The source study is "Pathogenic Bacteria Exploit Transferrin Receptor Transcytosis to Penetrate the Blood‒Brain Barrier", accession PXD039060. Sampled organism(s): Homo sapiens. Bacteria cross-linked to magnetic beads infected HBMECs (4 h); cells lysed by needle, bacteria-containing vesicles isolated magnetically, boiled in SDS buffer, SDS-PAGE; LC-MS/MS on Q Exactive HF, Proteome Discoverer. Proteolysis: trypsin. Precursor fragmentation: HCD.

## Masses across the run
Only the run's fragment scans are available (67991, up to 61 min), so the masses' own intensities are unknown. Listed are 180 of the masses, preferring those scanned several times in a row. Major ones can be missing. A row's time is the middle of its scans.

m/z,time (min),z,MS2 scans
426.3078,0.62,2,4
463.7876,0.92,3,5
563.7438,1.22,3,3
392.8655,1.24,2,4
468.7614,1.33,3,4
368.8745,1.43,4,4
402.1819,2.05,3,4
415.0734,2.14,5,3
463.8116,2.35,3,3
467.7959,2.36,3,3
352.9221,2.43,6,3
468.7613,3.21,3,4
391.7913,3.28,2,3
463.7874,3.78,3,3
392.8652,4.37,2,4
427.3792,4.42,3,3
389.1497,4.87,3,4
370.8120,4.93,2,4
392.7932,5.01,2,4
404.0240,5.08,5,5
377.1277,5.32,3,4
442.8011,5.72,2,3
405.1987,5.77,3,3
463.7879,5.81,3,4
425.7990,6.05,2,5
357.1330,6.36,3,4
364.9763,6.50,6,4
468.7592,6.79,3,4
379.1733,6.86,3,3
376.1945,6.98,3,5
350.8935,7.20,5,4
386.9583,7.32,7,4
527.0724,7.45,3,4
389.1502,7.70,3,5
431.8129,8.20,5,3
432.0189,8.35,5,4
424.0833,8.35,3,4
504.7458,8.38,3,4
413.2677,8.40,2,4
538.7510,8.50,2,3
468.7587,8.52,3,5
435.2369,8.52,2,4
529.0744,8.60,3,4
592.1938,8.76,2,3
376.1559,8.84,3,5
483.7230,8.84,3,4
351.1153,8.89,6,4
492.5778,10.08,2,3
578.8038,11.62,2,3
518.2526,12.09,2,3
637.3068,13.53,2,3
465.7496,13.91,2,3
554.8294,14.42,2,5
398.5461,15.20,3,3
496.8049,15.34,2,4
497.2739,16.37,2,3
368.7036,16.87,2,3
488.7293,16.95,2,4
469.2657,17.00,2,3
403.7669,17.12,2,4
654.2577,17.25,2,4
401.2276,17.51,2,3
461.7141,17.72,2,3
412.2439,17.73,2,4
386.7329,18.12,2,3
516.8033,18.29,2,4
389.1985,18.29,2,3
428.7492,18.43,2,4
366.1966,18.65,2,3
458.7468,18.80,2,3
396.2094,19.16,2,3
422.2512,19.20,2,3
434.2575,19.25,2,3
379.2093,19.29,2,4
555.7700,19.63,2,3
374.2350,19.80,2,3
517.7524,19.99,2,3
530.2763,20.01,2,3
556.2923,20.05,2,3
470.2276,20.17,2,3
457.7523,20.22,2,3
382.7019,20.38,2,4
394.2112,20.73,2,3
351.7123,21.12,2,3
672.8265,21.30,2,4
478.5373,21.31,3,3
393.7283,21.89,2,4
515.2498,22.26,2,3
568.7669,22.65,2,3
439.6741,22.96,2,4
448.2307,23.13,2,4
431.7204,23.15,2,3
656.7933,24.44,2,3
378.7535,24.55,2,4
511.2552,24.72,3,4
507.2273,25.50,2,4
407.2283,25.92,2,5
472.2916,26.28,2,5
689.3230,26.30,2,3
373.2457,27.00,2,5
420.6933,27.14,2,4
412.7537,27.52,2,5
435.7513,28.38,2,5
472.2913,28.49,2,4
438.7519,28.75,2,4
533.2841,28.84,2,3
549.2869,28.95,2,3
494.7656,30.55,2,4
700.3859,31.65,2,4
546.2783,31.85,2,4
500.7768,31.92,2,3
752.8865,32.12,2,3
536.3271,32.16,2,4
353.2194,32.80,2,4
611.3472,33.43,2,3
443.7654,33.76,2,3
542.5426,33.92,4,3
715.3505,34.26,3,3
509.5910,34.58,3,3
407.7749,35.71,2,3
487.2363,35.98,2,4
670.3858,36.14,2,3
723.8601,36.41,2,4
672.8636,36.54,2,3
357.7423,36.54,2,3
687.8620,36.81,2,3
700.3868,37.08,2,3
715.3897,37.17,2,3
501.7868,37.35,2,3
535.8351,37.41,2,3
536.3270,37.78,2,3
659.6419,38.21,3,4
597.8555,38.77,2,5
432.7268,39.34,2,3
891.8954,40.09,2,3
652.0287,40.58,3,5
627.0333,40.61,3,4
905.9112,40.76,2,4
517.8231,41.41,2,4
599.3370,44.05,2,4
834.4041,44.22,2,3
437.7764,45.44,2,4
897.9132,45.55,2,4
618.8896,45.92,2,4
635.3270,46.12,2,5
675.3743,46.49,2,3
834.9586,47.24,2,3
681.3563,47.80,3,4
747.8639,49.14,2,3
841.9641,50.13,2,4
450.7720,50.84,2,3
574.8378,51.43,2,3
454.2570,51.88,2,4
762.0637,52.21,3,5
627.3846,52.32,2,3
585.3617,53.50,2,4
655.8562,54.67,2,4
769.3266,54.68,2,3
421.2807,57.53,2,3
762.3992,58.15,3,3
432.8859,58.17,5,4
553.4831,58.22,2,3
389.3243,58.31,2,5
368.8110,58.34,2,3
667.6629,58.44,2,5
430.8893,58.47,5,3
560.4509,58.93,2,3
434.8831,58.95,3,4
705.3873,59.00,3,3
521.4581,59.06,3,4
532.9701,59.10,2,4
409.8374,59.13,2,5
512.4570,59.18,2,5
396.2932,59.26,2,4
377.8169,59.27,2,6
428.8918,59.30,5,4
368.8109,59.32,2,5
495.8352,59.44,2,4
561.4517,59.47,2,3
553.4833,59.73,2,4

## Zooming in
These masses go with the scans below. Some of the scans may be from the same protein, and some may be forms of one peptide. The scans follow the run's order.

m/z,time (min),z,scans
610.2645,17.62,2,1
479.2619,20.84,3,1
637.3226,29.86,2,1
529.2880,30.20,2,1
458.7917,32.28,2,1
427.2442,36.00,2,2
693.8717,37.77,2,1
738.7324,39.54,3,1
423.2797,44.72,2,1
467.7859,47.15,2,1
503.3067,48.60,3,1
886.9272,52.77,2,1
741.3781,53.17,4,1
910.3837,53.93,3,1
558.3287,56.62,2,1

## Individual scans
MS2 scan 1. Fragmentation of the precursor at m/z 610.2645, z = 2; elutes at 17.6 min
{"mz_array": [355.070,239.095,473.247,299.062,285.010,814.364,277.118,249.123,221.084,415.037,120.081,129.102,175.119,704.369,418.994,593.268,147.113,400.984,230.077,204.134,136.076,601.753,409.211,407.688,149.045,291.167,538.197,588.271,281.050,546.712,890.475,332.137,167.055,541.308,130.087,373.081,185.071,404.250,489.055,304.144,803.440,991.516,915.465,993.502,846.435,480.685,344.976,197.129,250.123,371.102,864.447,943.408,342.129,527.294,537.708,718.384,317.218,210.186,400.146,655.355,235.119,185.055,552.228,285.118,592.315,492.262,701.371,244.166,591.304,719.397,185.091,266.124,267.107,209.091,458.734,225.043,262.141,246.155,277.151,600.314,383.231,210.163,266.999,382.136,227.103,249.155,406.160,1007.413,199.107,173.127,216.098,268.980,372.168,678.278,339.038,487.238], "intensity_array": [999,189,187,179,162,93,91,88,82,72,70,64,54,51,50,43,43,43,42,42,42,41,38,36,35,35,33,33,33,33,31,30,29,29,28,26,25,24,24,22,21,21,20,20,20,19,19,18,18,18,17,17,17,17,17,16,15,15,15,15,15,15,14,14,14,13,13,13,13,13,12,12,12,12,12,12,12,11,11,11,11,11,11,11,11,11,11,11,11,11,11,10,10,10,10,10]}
Peptide: FEEPEDPSNR
How sure: 95%
Explained peaks:
| m/z | ion |
|---|---|
| 473.247 | y4 |
| 814.364 | y7 |
| 277.118 | b2 |
| 249.123 | a2 |
| 120.081 | imm. F |
| 175.119 | y1 |
| 601.753 | precursor-NH3 2+ |
| 407.688 | y7 2+ |
| 588.271 | y5 |
| 943.408 | y8 |
| 406.160 | b3 |

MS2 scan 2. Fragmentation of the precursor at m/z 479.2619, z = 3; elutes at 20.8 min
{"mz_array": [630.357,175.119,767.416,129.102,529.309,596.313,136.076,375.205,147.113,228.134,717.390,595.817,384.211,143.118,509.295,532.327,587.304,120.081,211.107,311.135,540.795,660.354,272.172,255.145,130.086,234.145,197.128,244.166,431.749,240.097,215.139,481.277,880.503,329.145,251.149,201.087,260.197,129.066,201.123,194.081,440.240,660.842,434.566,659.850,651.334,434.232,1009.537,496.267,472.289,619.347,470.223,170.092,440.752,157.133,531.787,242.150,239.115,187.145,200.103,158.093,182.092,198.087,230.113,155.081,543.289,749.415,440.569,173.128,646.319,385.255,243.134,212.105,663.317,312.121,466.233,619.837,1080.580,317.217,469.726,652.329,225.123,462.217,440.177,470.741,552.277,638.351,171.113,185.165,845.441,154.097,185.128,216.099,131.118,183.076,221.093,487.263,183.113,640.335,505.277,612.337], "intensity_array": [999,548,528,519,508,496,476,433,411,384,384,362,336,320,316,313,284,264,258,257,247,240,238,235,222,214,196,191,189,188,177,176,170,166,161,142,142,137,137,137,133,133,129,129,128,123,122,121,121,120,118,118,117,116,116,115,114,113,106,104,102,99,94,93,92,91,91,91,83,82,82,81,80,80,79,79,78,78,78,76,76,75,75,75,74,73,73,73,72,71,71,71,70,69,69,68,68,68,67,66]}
Peptide: VQQAELHTGSLPR
How sure: 99%
Explained peaks:
| m/z | ion |
|---|---|
| 630.357 | y6 |
| 175.119 | y1 |
| 767.416 | y7 |
| 529.309 | y5 |
| 596.313 | y11-NH3 2+ |
| 375.205 | y7-H2O 2+ |
| 228.134 | b2 |
| 595.817 | y11-H2O 2+ |
| 384.211 | y7 2+ |
| 211.107 | b2-NH3 |
| 311.135 | QAE-H2O internal |
| 540.795 | y10 2+ |
| 272.172 | y2 |
| 255.145 | y2-NH3 |
| 431.749 | y8-H2O 2+ |
| 215.139 | EL-CO internal |
| 880.503 | y8 |
| 329.145 | QAE internal |
| 251.149 | LH internal |
| 201.087 | AE internal |
| 201.123 | SL internal |
| 659.850 | y12-H2O 2+ |
| 1009.537 | y9 |
| 496.267 | y9-H2O 2+ |
| 472.289 | y4 |
| 440.752 | y8 2+ |
| 531.787 | y10-H2O 2+ |
| 239.115 | HT internal |
| 200.103 | QA internal |
| 158.093 | y1-NH3 |
| 173.128 | SL-CO internal |
| 385.255 | y3 |
| 243.134 | EL internal |
| 1080.580 | y10 |
| 652.329 | b6-NH3 |
| 225.123 | EL-H2O internal |
| 183.076 | AE-H2O internal |
| 183.113 | SL-H2O internal |
| 505.277 | y9 2+ |

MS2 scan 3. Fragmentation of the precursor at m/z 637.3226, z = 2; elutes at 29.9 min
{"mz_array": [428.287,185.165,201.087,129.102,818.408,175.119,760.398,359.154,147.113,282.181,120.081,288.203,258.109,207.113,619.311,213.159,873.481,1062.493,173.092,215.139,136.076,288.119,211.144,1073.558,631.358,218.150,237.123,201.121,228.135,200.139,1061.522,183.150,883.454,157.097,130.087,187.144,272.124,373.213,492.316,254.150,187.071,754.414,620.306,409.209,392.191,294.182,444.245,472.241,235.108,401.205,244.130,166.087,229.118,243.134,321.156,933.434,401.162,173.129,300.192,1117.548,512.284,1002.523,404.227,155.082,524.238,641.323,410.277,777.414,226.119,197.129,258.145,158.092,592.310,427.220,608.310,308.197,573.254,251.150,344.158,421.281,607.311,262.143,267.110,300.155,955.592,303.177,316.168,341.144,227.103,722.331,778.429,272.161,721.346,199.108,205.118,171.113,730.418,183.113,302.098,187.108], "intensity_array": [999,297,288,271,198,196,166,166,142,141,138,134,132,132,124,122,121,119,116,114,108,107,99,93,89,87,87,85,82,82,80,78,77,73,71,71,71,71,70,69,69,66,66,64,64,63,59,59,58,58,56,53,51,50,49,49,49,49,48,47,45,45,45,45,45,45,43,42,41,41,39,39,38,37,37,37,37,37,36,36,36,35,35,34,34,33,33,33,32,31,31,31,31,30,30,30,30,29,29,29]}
Peptide: AEAEIENLTGAR
How sure: 99%
Explained peaks:
| m/z | ion |
|---|---|
| 201.087 | b2 |
| 175.119 | y1 |
| 760.398 | y7 |
| 873.481 | y8 |
| 173.092 | a2 |
| 1073.558 | y10 |
| 631.358 | y6 |
| 272.124 | b3 |
| 244.130 | a3 |
| 1002.523 | y9 |
| 404.227 | y4 |
| 158.092 | y1-NH3 |
| 303.177 | y3 |

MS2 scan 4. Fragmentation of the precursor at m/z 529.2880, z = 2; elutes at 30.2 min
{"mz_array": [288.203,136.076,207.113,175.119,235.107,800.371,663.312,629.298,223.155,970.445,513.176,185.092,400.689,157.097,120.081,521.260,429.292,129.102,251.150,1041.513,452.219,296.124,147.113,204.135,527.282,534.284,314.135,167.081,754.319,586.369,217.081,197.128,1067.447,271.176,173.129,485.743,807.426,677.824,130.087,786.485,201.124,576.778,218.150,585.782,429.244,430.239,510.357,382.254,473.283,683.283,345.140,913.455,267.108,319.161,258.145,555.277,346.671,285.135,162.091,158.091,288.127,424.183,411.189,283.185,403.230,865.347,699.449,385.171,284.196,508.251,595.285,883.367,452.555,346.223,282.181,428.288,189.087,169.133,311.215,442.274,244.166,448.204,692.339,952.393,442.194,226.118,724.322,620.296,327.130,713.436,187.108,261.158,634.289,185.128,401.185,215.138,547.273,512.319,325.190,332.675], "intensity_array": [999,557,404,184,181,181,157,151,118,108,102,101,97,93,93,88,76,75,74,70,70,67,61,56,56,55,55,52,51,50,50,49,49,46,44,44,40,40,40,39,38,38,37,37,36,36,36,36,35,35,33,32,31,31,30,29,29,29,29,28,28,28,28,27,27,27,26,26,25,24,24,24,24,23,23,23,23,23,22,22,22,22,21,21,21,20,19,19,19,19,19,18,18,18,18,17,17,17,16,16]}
Peptide: HILFVEDGK
How sure: 85%
Close rivals: something else, probability 15%
Explained peaks:
| m/z | ion |
|---|---|
| 223.155 | a2 |
| 120.081 | imm. F |
| 129.102 | y1-H2O |
| 251.150 | b2 |
| 147.113 | y1 |
| 204.135 | y2 |
| 807.426 | y7 |
| 130.087 | y1-NH3 |
| 319.161 | y3 |
| 346.223 | b3-H2O |
| 448.204 | y4 |
| 187.108 | y2-NH3 |
| 547.273 | y5 |

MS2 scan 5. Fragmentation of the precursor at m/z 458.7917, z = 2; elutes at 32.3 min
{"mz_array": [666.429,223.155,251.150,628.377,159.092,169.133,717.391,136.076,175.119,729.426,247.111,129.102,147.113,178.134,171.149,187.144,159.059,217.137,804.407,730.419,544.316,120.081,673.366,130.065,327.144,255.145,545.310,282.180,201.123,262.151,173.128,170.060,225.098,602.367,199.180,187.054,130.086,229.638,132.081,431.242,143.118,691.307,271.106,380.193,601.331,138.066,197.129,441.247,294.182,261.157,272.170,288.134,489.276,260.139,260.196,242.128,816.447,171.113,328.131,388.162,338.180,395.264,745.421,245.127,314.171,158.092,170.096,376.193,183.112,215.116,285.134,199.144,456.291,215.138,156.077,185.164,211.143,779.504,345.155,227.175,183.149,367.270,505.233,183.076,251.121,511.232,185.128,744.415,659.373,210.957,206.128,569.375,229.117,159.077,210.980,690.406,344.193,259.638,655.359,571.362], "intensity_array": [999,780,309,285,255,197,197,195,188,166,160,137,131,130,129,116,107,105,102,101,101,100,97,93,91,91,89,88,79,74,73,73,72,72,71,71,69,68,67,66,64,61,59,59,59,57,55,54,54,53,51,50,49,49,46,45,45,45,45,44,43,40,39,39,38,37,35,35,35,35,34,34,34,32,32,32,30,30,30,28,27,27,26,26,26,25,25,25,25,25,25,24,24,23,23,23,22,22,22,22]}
Peptide: HIPLALPR
How sure: 99%
Explained peaks:
| m/z | ion |
|---|---|
| 666.429 | y6 |
| 223.155 | a2 |
| 251.150 | b2 |
| 175.119 | y1 |
| 255.145 | y2-NH3 |
| 282.180 | PLA internal |
| 272.170 | y2 |
| 395.264 | IPLA internal |
| 158.092 | y1-NH3 |
| 456.291 | y4 |
| 779.504 | y7 |
| 569.375 | y5 |

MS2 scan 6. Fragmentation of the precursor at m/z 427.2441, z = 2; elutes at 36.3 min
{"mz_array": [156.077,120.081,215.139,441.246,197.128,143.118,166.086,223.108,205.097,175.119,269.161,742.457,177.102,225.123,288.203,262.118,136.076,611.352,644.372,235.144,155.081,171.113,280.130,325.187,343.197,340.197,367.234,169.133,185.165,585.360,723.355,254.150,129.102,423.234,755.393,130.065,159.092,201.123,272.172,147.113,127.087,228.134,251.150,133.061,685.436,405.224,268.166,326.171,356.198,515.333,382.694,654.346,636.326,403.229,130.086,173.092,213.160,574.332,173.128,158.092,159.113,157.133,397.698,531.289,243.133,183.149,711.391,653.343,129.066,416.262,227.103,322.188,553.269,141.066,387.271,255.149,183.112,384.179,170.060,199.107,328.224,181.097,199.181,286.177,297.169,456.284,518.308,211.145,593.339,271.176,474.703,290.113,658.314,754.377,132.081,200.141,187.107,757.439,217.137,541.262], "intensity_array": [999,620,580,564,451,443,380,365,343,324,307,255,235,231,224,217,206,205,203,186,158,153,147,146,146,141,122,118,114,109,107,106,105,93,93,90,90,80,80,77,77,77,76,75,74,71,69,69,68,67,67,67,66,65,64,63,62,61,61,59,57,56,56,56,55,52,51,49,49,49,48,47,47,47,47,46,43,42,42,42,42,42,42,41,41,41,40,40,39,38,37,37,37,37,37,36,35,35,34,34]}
Peptide: (pyro)-QITLPGNK
How sure: 90%
Explained peaks:
| m/z | ion |
|---|---|
| 197.128 | a2 |
| 225.123 | b2 |
| 611.352 | y6-H2O |
| 129.102 | y1-H2O |
| 147.113 | y1 |
| 326.171 | b3 |
| 130.086 | y1-NH3 |

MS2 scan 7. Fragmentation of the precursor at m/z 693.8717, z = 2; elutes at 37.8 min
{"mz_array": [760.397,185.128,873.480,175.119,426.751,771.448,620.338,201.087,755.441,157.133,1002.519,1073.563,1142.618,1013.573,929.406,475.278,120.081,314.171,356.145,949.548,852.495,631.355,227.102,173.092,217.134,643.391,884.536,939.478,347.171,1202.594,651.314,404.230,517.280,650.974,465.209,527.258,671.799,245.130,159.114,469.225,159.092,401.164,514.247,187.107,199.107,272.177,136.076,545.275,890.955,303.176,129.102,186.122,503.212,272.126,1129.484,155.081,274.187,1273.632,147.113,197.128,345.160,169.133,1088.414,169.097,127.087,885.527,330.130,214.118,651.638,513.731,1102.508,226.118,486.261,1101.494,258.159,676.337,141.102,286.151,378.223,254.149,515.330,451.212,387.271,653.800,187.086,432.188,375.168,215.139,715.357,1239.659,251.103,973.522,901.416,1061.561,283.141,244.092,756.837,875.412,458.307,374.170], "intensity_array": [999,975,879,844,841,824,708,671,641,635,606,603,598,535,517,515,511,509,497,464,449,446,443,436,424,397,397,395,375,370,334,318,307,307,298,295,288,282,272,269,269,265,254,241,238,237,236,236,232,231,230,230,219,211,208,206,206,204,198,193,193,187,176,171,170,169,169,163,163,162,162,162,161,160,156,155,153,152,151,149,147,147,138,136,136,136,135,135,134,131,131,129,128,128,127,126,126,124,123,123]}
Relative to scan 3, this peptide measures about 113.10 Da heavier. Recurring here: that scan's y1, y3, y4, y6, y7, y8, y9 and y10.
Peptide: IAEAEIENLTGAR
How sure: 90%
Explained peaks:
| m/z | ion |
|---|---|
| 760.397 | y7 |
| 185.128 | b2 |
| 873.480 | y8 |
| 175.119 | y1 |
| 157.133 | a2 |
| 1002.519 | y9 |
| 1073.563 | y10 |
| 314.171 | b3 |
| 631.355 | y6 |
| 1202.594 | y11 |
| 404.230 | y4 |
| 401.164 | AEAE internal |
| 514.247 | b5 |
| 303.176 | y3 |
| 272.126 | AEA internal |
| 1273.632 | y12 |
| 330.130 | EAE internal |
| 286.151 | y3-NH3 |
Looks chimeric with: FPEEIQQQIVR (2+, m/z 693.87): b2 245.130, y2 274.187, b3 374.170, y3 387.271, b4 503.212, y4 515.330, y5 643.391, y6 771.448, y7 884.536, y8 1013.573, y9 1142.618

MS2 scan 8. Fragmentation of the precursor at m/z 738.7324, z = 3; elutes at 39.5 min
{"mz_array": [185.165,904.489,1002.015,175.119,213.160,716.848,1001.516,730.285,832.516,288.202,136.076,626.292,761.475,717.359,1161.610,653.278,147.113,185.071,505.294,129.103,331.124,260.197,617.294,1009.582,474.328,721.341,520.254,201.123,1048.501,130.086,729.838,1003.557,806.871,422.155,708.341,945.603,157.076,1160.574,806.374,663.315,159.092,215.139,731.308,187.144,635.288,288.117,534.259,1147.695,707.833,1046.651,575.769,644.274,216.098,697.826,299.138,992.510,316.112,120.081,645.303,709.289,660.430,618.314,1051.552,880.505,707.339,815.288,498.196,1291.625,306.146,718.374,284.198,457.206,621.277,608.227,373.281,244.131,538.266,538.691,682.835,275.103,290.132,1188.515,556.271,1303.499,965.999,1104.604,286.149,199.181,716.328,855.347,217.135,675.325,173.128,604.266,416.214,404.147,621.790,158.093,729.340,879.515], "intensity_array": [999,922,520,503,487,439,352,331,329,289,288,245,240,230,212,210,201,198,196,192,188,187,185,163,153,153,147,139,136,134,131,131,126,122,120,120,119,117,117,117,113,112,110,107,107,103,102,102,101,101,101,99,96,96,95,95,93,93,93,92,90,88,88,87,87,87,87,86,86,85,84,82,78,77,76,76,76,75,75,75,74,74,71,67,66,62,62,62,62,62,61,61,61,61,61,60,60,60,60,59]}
Peptide: IVASSHDHGYTTLATSVTLLK
How sure: 99%
Explained peaks:
| m/z | ion |
|---|---|
| 185.165 | a2 |
| 1002.015 | y19 2+ 13C |
| 213.160 | b2 |
| 1001.516 | y19 2+ |
| 832.516 | y8 |
| 136.076 | imm. Y |
| 626.292 | b12-H2O 2+ |
| 761.475 | y7 |
| 147.113 | y1 |
| 129.103 | y1-H2O |
| 260.197 | y2 |
| 474.328 | y4 |
| 130.086 | y1-NH3 |
| 945.603 | y9 |
| 187.144 | y3 2+ |
| 1147.695 | y11 |
| 1046.651 | y10 |
| 575.769 | b11-H2O 2+ |
| 992.510 | y19-H2O 2+ |
| 660.430 | y6 |
| 284.198 | b3 |
| 373.281 | y3 |
| 682.835 | b13-H2O 2+ |
| 965.999 | y18 2+ |

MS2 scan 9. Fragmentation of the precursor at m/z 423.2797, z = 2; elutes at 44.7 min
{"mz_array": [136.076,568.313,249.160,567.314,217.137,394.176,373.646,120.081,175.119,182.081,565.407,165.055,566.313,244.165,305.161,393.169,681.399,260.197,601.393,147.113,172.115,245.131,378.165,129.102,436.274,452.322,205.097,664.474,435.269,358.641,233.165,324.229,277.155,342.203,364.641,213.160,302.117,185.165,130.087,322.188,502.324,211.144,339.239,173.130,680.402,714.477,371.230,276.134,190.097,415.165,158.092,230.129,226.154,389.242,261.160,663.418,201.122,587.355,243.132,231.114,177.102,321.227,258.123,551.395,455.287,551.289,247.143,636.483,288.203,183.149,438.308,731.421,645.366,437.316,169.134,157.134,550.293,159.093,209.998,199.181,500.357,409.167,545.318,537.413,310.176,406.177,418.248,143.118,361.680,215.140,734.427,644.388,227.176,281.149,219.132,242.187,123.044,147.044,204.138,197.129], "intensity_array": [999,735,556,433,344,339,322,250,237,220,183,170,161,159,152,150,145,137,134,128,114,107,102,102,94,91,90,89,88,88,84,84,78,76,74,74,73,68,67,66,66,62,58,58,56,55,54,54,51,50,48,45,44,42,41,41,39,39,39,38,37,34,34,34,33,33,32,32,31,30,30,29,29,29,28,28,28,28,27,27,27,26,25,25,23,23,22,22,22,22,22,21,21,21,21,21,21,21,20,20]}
Peptide: none found

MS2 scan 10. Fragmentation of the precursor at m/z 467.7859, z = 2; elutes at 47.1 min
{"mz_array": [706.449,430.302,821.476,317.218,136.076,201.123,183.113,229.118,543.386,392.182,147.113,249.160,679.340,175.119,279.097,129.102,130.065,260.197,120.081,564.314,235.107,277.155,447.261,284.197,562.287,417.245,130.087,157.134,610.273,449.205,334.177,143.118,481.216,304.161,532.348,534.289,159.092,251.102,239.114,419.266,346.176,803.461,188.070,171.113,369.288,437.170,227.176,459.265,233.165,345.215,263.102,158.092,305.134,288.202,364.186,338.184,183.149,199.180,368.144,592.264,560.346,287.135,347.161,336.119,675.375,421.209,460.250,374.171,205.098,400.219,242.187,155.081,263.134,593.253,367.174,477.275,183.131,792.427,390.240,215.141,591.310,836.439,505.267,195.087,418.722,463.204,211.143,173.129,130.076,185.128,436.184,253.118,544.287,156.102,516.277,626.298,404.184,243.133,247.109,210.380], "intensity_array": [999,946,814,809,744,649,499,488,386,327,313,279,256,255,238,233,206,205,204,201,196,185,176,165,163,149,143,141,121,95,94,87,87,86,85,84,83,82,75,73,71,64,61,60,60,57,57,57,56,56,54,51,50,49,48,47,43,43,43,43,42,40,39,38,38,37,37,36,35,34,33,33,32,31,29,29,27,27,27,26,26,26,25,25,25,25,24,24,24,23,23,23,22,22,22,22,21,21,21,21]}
Peptide: LDYILGLK
How sure: 99%
Explained peaks:
| m/z | ion |
|---|---|
| 706.449 | y6 |
| 430.302 | y4 |
| 821.476 | y7 |
| 317.218 | y3 |
| 136.076 | imm. Y |
| 201.123 | a2 |
| 229.118 | b2 |
| 543.386 | y5 |
| 392.182 | b3 |
| 147.113 | y1 |
| 249.160 | YI-CO internal |
| 279.097 | DY internal |
| 129.102 | y1-H2O |
| 260.197 | y2 |
| 277.155 | YI internal |
| 447.261 | YILG internal |
| 284.197 | ILG internal |
| 130.087 | y1-NH3 |
| 143.118 | LG-CO internal |
| 251.102 | DY-CO internal |
| 803.461 | y7-H2O |
| 171.113 | LG internal |
| 227.176 | IL internal |
| 345.215 | y6-NH3 2+ |
| 364.186 | a3 |
| 199.180 | IL-CO internal |
| 675.375 | b6 |
| 374.171 | b3-H2O |
| 242.187 | y2-H2O |
| 390.240 | YIL internal |
| 505.267 | b4 |

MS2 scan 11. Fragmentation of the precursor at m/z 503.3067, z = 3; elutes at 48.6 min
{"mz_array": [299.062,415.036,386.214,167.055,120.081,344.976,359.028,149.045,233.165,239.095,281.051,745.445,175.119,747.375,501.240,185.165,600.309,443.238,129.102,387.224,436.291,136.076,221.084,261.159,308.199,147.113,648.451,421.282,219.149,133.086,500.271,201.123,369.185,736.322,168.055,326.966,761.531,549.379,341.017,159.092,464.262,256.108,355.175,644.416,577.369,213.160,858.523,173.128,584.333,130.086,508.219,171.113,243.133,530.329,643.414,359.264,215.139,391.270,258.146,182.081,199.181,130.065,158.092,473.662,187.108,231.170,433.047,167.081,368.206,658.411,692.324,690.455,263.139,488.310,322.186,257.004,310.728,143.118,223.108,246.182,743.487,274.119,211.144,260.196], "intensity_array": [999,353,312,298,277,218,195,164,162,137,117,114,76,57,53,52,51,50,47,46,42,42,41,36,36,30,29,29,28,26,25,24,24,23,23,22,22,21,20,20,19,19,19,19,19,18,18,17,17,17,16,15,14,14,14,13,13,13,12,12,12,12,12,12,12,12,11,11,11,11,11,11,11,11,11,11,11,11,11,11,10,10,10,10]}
Peptide: VIKPPLIFVDPNR
How sure: 99%
Explained peaks:
| m/z | ion |
|---|---|
| 386.214 | y3 |
| 120.081 | imm. F |
| 175.119 | y1 |
| 747.375 | y6 |
| 501.240 | y4 |
| 185.165 | a2 |
| 600.309 | y5 |
| 436.291 | IKPP internal |
| 308.199 | PPL internal |
| 648.451 | b6 |
| 421.282 | b4-NH3 |
| 369.185 | y3-NH3 |
| 761.531 | b7 |
| 213.160 | b2 |
| 584.333 | y10 2+ |
| 158.092 | y1-NH3 |
| 368.206 | y3-H2O |
| 211.144 | b4-NH3 2+ |

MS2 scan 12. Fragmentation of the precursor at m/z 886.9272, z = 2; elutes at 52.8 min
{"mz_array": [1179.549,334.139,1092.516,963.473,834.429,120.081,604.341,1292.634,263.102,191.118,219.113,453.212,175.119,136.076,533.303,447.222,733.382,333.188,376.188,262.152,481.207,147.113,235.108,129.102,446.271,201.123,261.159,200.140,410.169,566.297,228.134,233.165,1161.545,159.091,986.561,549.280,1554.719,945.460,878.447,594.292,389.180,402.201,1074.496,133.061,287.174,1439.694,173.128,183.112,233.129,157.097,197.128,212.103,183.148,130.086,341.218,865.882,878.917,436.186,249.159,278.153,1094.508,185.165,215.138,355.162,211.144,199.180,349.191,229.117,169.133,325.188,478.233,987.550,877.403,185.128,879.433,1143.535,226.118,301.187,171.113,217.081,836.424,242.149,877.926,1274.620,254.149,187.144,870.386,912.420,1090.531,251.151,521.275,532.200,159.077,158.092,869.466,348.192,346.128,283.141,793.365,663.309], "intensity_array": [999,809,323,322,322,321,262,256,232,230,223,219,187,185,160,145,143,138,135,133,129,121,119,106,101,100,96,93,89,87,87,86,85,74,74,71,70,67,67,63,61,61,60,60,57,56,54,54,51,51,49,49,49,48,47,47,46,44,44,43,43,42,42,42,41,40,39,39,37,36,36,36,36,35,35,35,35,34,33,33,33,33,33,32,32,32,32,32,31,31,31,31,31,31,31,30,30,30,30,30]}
Peptide: AFDFLSEETEASLASR
How sure: 99%
Explained peaks:
| m/z | ion |
|---|---|
| 1179.549 | y11 |
| 334.139 | b3 |
| 1092.516 | y10 |
| 963.473 | y9 |
| 834.429 | y8 |
| 120.081 | imm. F |
| 604.341 | y6 |
| 1292.634 | y12 |
| 263.102 | FD internal |
| 191.118 | a2 |
| 219.113 | b2 |
| 453.212 | a4 |
| 175.119 | y1 |
| 533.303 | y5 |
| 733.382 | y7 |
| 333.188 | y3 |
| 376.188 | DFL internal |
| 262.152 | y2 |
| 481.207 | b4 |
| 235.108 | FD-CO internal |
| 446.271 | y4 |
| 201.123 | LS internal |
| 261.159 | FL internal |
| 410.169 | FDF internal |
| 566.297 | a5 |
| 233.165 | FL-CO internal |
| 1161.545 | y11-H2O |
| 1554.719 | y14 |
| 945.460 | y9-H2O |
| 594.292 | b5 |
| 1074.496 | y10-H2O |
| 1439.694 | y13 |
| 173.128 | LS-CO internal |
| 183.112 | LS-H2O internal |
| 185.128 | LA internal |
| 217.081 | SE internal |
| 1274.620 | y12-H2O |
| 159.077 | AS internal |
| 158.092 | y1-NH3 |
| 348.192 | FLS internal |
| 663.309 | b6-H2O |

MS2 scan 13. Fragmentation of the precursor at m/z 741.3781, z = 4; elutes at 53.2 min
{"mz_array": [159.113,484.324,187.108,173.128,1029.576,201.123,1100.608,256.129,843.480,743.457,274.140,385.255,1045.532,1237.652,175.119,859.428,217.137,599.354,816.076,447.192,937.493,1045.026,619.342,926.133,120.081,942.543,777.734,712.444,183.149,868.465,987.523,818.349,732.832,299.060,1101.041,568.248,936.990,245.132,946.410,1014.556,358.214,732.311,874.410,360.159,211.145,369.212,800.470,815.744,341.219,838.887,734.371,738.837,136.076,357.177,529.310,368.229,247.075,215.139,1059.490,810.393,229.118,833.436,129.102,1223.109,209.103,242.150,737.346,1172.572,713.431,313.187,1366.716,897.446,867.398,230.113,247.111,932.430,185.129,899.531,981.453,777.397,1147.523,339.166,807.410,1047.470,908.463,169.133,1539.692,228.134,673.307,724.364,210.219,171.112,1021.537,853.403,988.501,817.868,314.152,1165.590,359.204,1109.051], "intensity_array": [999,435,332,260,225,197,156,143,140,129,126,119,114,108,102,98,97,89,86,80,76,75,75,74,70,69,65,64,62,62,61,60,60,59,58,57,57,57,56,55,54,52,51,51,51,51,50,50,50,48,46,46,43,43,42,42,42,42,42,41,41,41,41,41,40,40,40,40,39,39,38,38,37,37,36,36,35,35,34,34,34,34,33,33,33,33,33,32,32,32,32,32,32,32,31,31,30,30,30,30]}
Peptide: SVSLMDLQDTHAAQVEHASVMLDVPIR
How sure: 99%
Explained peaks:
| m/z | ion |
|---|---|
| 159.113 | a2 |
| 484.324 | y4 |
| 187.108 | b2 |
| 173.128 | SL-CO internal |
| 1029.576 | y9 |
| 201.123 | SL internal |
| 1100.608 | y10 |
| 256.129 | b3-H2O |
| 843.480 | y7 |
| 274.140 | b3 |
| 385.255 | y3 |
| 1045.532 | y19 2+ 13C |
| 1237.652 | y11 |
| 175.119 | y1 |
| 859.428 | y23 3+ |
| 217.137 | LM-CO internal |
| 599.354 | y5 |
| 816.076 | y22 3+ 13C |
| 447.192 | SLMD internal |
| 937.493 | y17 2+ 13C |
| 1045.026 | y19 2+ |
| 619.342 | y11 2+ |
| 926.133 | y25 3+ |
| 942.543 | y8 |
| 777.734 | y21 3+ 13C |
| 712.444 | y6 |
| 183.149 | PI-CO internal |
| 868.465 | y16 2+ |
| 987.523 | y18 2+ |
| 936.990 | y17 2+ |
| 245.132 | LM internal |
| 360.159 | LMD internal |
| 211.145 | PI internal |
| 369.212 | b4-H2O |
| 815.744 | y22 3+ |
| 357.177 | DLQ internal |
| 368.229 | y3-NH3 |
| 247.075 | MD internal |
| 229.118 | DL internal |
| 1223.109 | y22 2+ |
| 209.103 | HA internal |
| 242.150 | LQ internal |
| 1366.716 | y12 |
| 777.397 | y21 3+ |
| 228.134 | QV internal |
| 1165.590 | y21 2+ |
| 1109.051 | y20 2+ |

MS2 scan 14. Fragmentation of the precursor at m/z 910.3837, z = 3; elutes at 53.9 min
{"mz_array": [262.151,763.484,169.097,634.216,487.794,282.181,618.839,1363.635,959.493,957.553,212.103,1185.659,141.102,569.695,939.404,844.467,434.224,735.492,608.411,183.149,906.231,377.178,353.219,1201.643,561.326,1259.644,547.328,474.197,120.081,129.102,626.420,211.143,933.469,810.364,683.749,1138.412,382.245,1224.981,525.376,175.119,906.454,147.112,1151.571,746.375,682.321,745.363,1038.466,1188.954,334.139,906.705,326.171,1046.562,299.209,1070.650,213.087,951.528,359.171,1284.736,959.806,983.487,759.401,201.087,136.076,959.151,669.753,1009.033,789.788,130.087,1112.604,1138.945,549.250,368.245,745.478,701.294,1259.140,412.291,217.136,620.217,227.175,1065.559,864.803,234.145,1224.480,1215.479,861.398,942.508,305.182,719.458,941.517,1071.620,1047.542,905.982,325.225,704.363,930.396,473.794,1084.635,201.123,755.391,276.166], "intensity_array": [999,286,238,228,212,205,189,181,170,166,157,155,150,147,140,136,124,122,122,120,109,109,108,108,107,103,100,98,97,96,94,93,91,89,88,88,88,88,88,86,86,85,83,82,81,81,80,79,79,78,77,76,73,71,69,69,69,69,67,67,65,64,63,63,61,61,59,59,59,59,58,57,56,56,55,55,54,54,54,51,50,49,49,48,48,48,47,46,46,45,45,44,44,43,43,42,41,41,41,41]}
Peptide: APLATGEDDDDEVPDLVENFDEASK, carrying a calcium ion in place of two protons (+37.947 Da) at an undetermined site
How sure: 90%
Explained peaks:
| m/z | ion |
|---|---|
| 169.097 | b2 |
| 282.181 | b3 |
| 1363.635 | y12 |
| 141.102 | a2 |
| 939.404 | y8 |
| 434.224 | y4 |
| 353.219 | b4 |
| 120.081 | imm. F |
| 129.102 | y1-H2O |
| 810.364 | y7 |
| 1224.981 | y22 2+ 13C |
| 147.112 | y1 |
| 1151.571 | y10 |
| 682.321 | y12 2+ |
| 1038.466 | y9 |
| 1188.954 | y21 2+ |
| 326.171 | EVP internal |
| 130.087 | y1-NH3 |
| 549.250 | y5 |
| 234.145 | y2 |
| 1224.480 | y22 2+ |
| 1215.479 | y22-H2O 2+ |
| 305.182 | y3 |
| 325.225 | a4 |

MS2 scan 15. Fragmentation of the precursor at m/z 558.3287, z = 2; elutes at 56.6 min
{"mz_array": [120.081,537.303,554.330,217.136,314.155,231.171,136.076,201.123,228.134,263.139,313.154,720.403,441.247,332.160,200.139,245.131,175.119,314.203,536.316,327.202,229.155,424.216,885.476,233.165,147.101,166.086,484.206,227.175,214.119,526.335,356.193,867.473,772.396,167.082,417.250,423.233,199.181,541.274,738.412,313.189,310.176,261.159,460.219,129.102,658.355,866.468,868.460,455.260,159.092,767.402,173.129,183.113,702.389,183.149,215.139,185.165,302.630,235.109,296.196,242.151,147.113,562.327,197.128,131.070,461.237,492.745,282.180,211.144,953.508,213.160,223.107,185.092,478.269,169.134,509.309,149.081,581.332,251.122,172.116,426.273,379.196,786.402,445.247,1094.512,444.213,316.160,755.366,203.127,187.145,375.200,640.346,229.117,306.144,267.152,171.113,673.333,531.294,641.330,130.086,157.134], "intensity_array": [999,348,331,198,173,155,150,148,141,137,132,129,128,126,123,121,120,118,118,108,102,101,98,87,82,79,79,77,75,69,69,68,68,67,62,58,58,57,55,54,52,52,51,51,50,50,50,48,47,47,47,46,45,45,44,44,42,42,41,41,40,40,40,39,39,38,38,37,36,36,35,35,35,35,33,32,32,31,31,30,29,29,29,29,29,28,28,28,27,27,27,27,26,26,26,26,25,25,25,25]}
Peptide: QVVNIPSFIV
How sure: 99%
Explained peaks:
| m/z | ion |
|---|---|
| 120.081 | imm. F |
| 537.303 | b5-NH3 |
| 554.330 | b5 |
| 231.171 | y2 |
| 228.134 | b2 |
| 720.403 | b7-H2O |
| 441.247 | b4 |
| 332.160 | PSF internal |
| 200.139 | a2 |
| 536.316 | b5-H2O |
| 327.202 | b3 |
| 424.216 | b4-NH3 |
| 885.476 | b8 |
| 233.165 | FI-CO internal |
| 214.119 | VN internal |
| 526.335 | a5 |
| 867.473 | b8-H2O |
| 167.082 | PS-H2O internal |
| 423.233 | b4-H2O |
| 738.412 | b7 |
| 313.189 | VVN internal |
| 310.176 | b3-NH3 |
| 261.159 | FI internal |
| 868.460 | b8-NH3 |
| 183.149 | IP-CO internal |
| 235.109 | SF internal |
| 562.327 | y5 |
| 211.144 | IP internal |
| 213.160 | y2-H2O |
| 185.092 | PS internal |
| 426.273 | VVNI internal |
| 445.247 | IPSF internal |

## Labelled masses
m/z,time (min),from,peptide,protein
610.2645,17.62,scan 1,FEEPEDPSNR,PPP2R2A (or a close relative)
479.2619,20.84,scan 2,VQQAELHTGSLPR,ACACA
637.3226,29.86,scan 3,AEAEIENLTGAR,OTUD6B
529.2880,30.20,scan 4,HILFVEDGK,AP1B1
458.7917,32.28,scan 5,HIPLALPR,RASAL2
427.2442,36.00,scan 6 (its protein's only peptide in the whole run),(pyro)-QITLPGNK,TAF4B (rests on one peptide)
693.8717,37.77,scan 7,IAEAEIENLTGAR,OTUD6B
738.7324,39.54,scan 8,IVASSHDHGYTTLATSVTLLK,a variant or close relative of SMARCB1
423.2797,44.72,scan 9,unassigned,-
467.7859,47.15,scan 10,LDYILGLK,RPS9
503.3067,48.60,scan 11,VIKPPLIFVDPNR,TCOF1
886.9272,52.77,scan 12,AFDFLSEETEASLASR,SPAG9
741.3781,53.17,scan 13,SVSLMDLQDTHAAQVEHASVMLDVPIR,RASAL2
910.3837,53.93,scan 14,APLATGEDDDDEVPDLVENFDEASK + a calcium ion in place of two protons (+37.947 Da) (site open),BTF3
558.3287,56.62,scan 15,QVVNIPSFIV,RPS9

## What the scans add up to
- Scans 3 and 7: 2 peptides of Deubiquitinase OTUD6B (OTUD6B, Q8N6M0). These scans cover residues 119-131 of its 293 residues.
- Scans 5 and 13: 2 peptides of Ras GTPase-activating protein nGAP (RASAL2, Q9UJF2). These scans cover residues 706-732 and 854-861 of its 1139 residues.
- Scans 10 and 15: 2 peptides of Small ribosomal subunit protein uS4 (RPS9, P46781). These scans cover residues 94-101 and 140-149 of its 194 residues.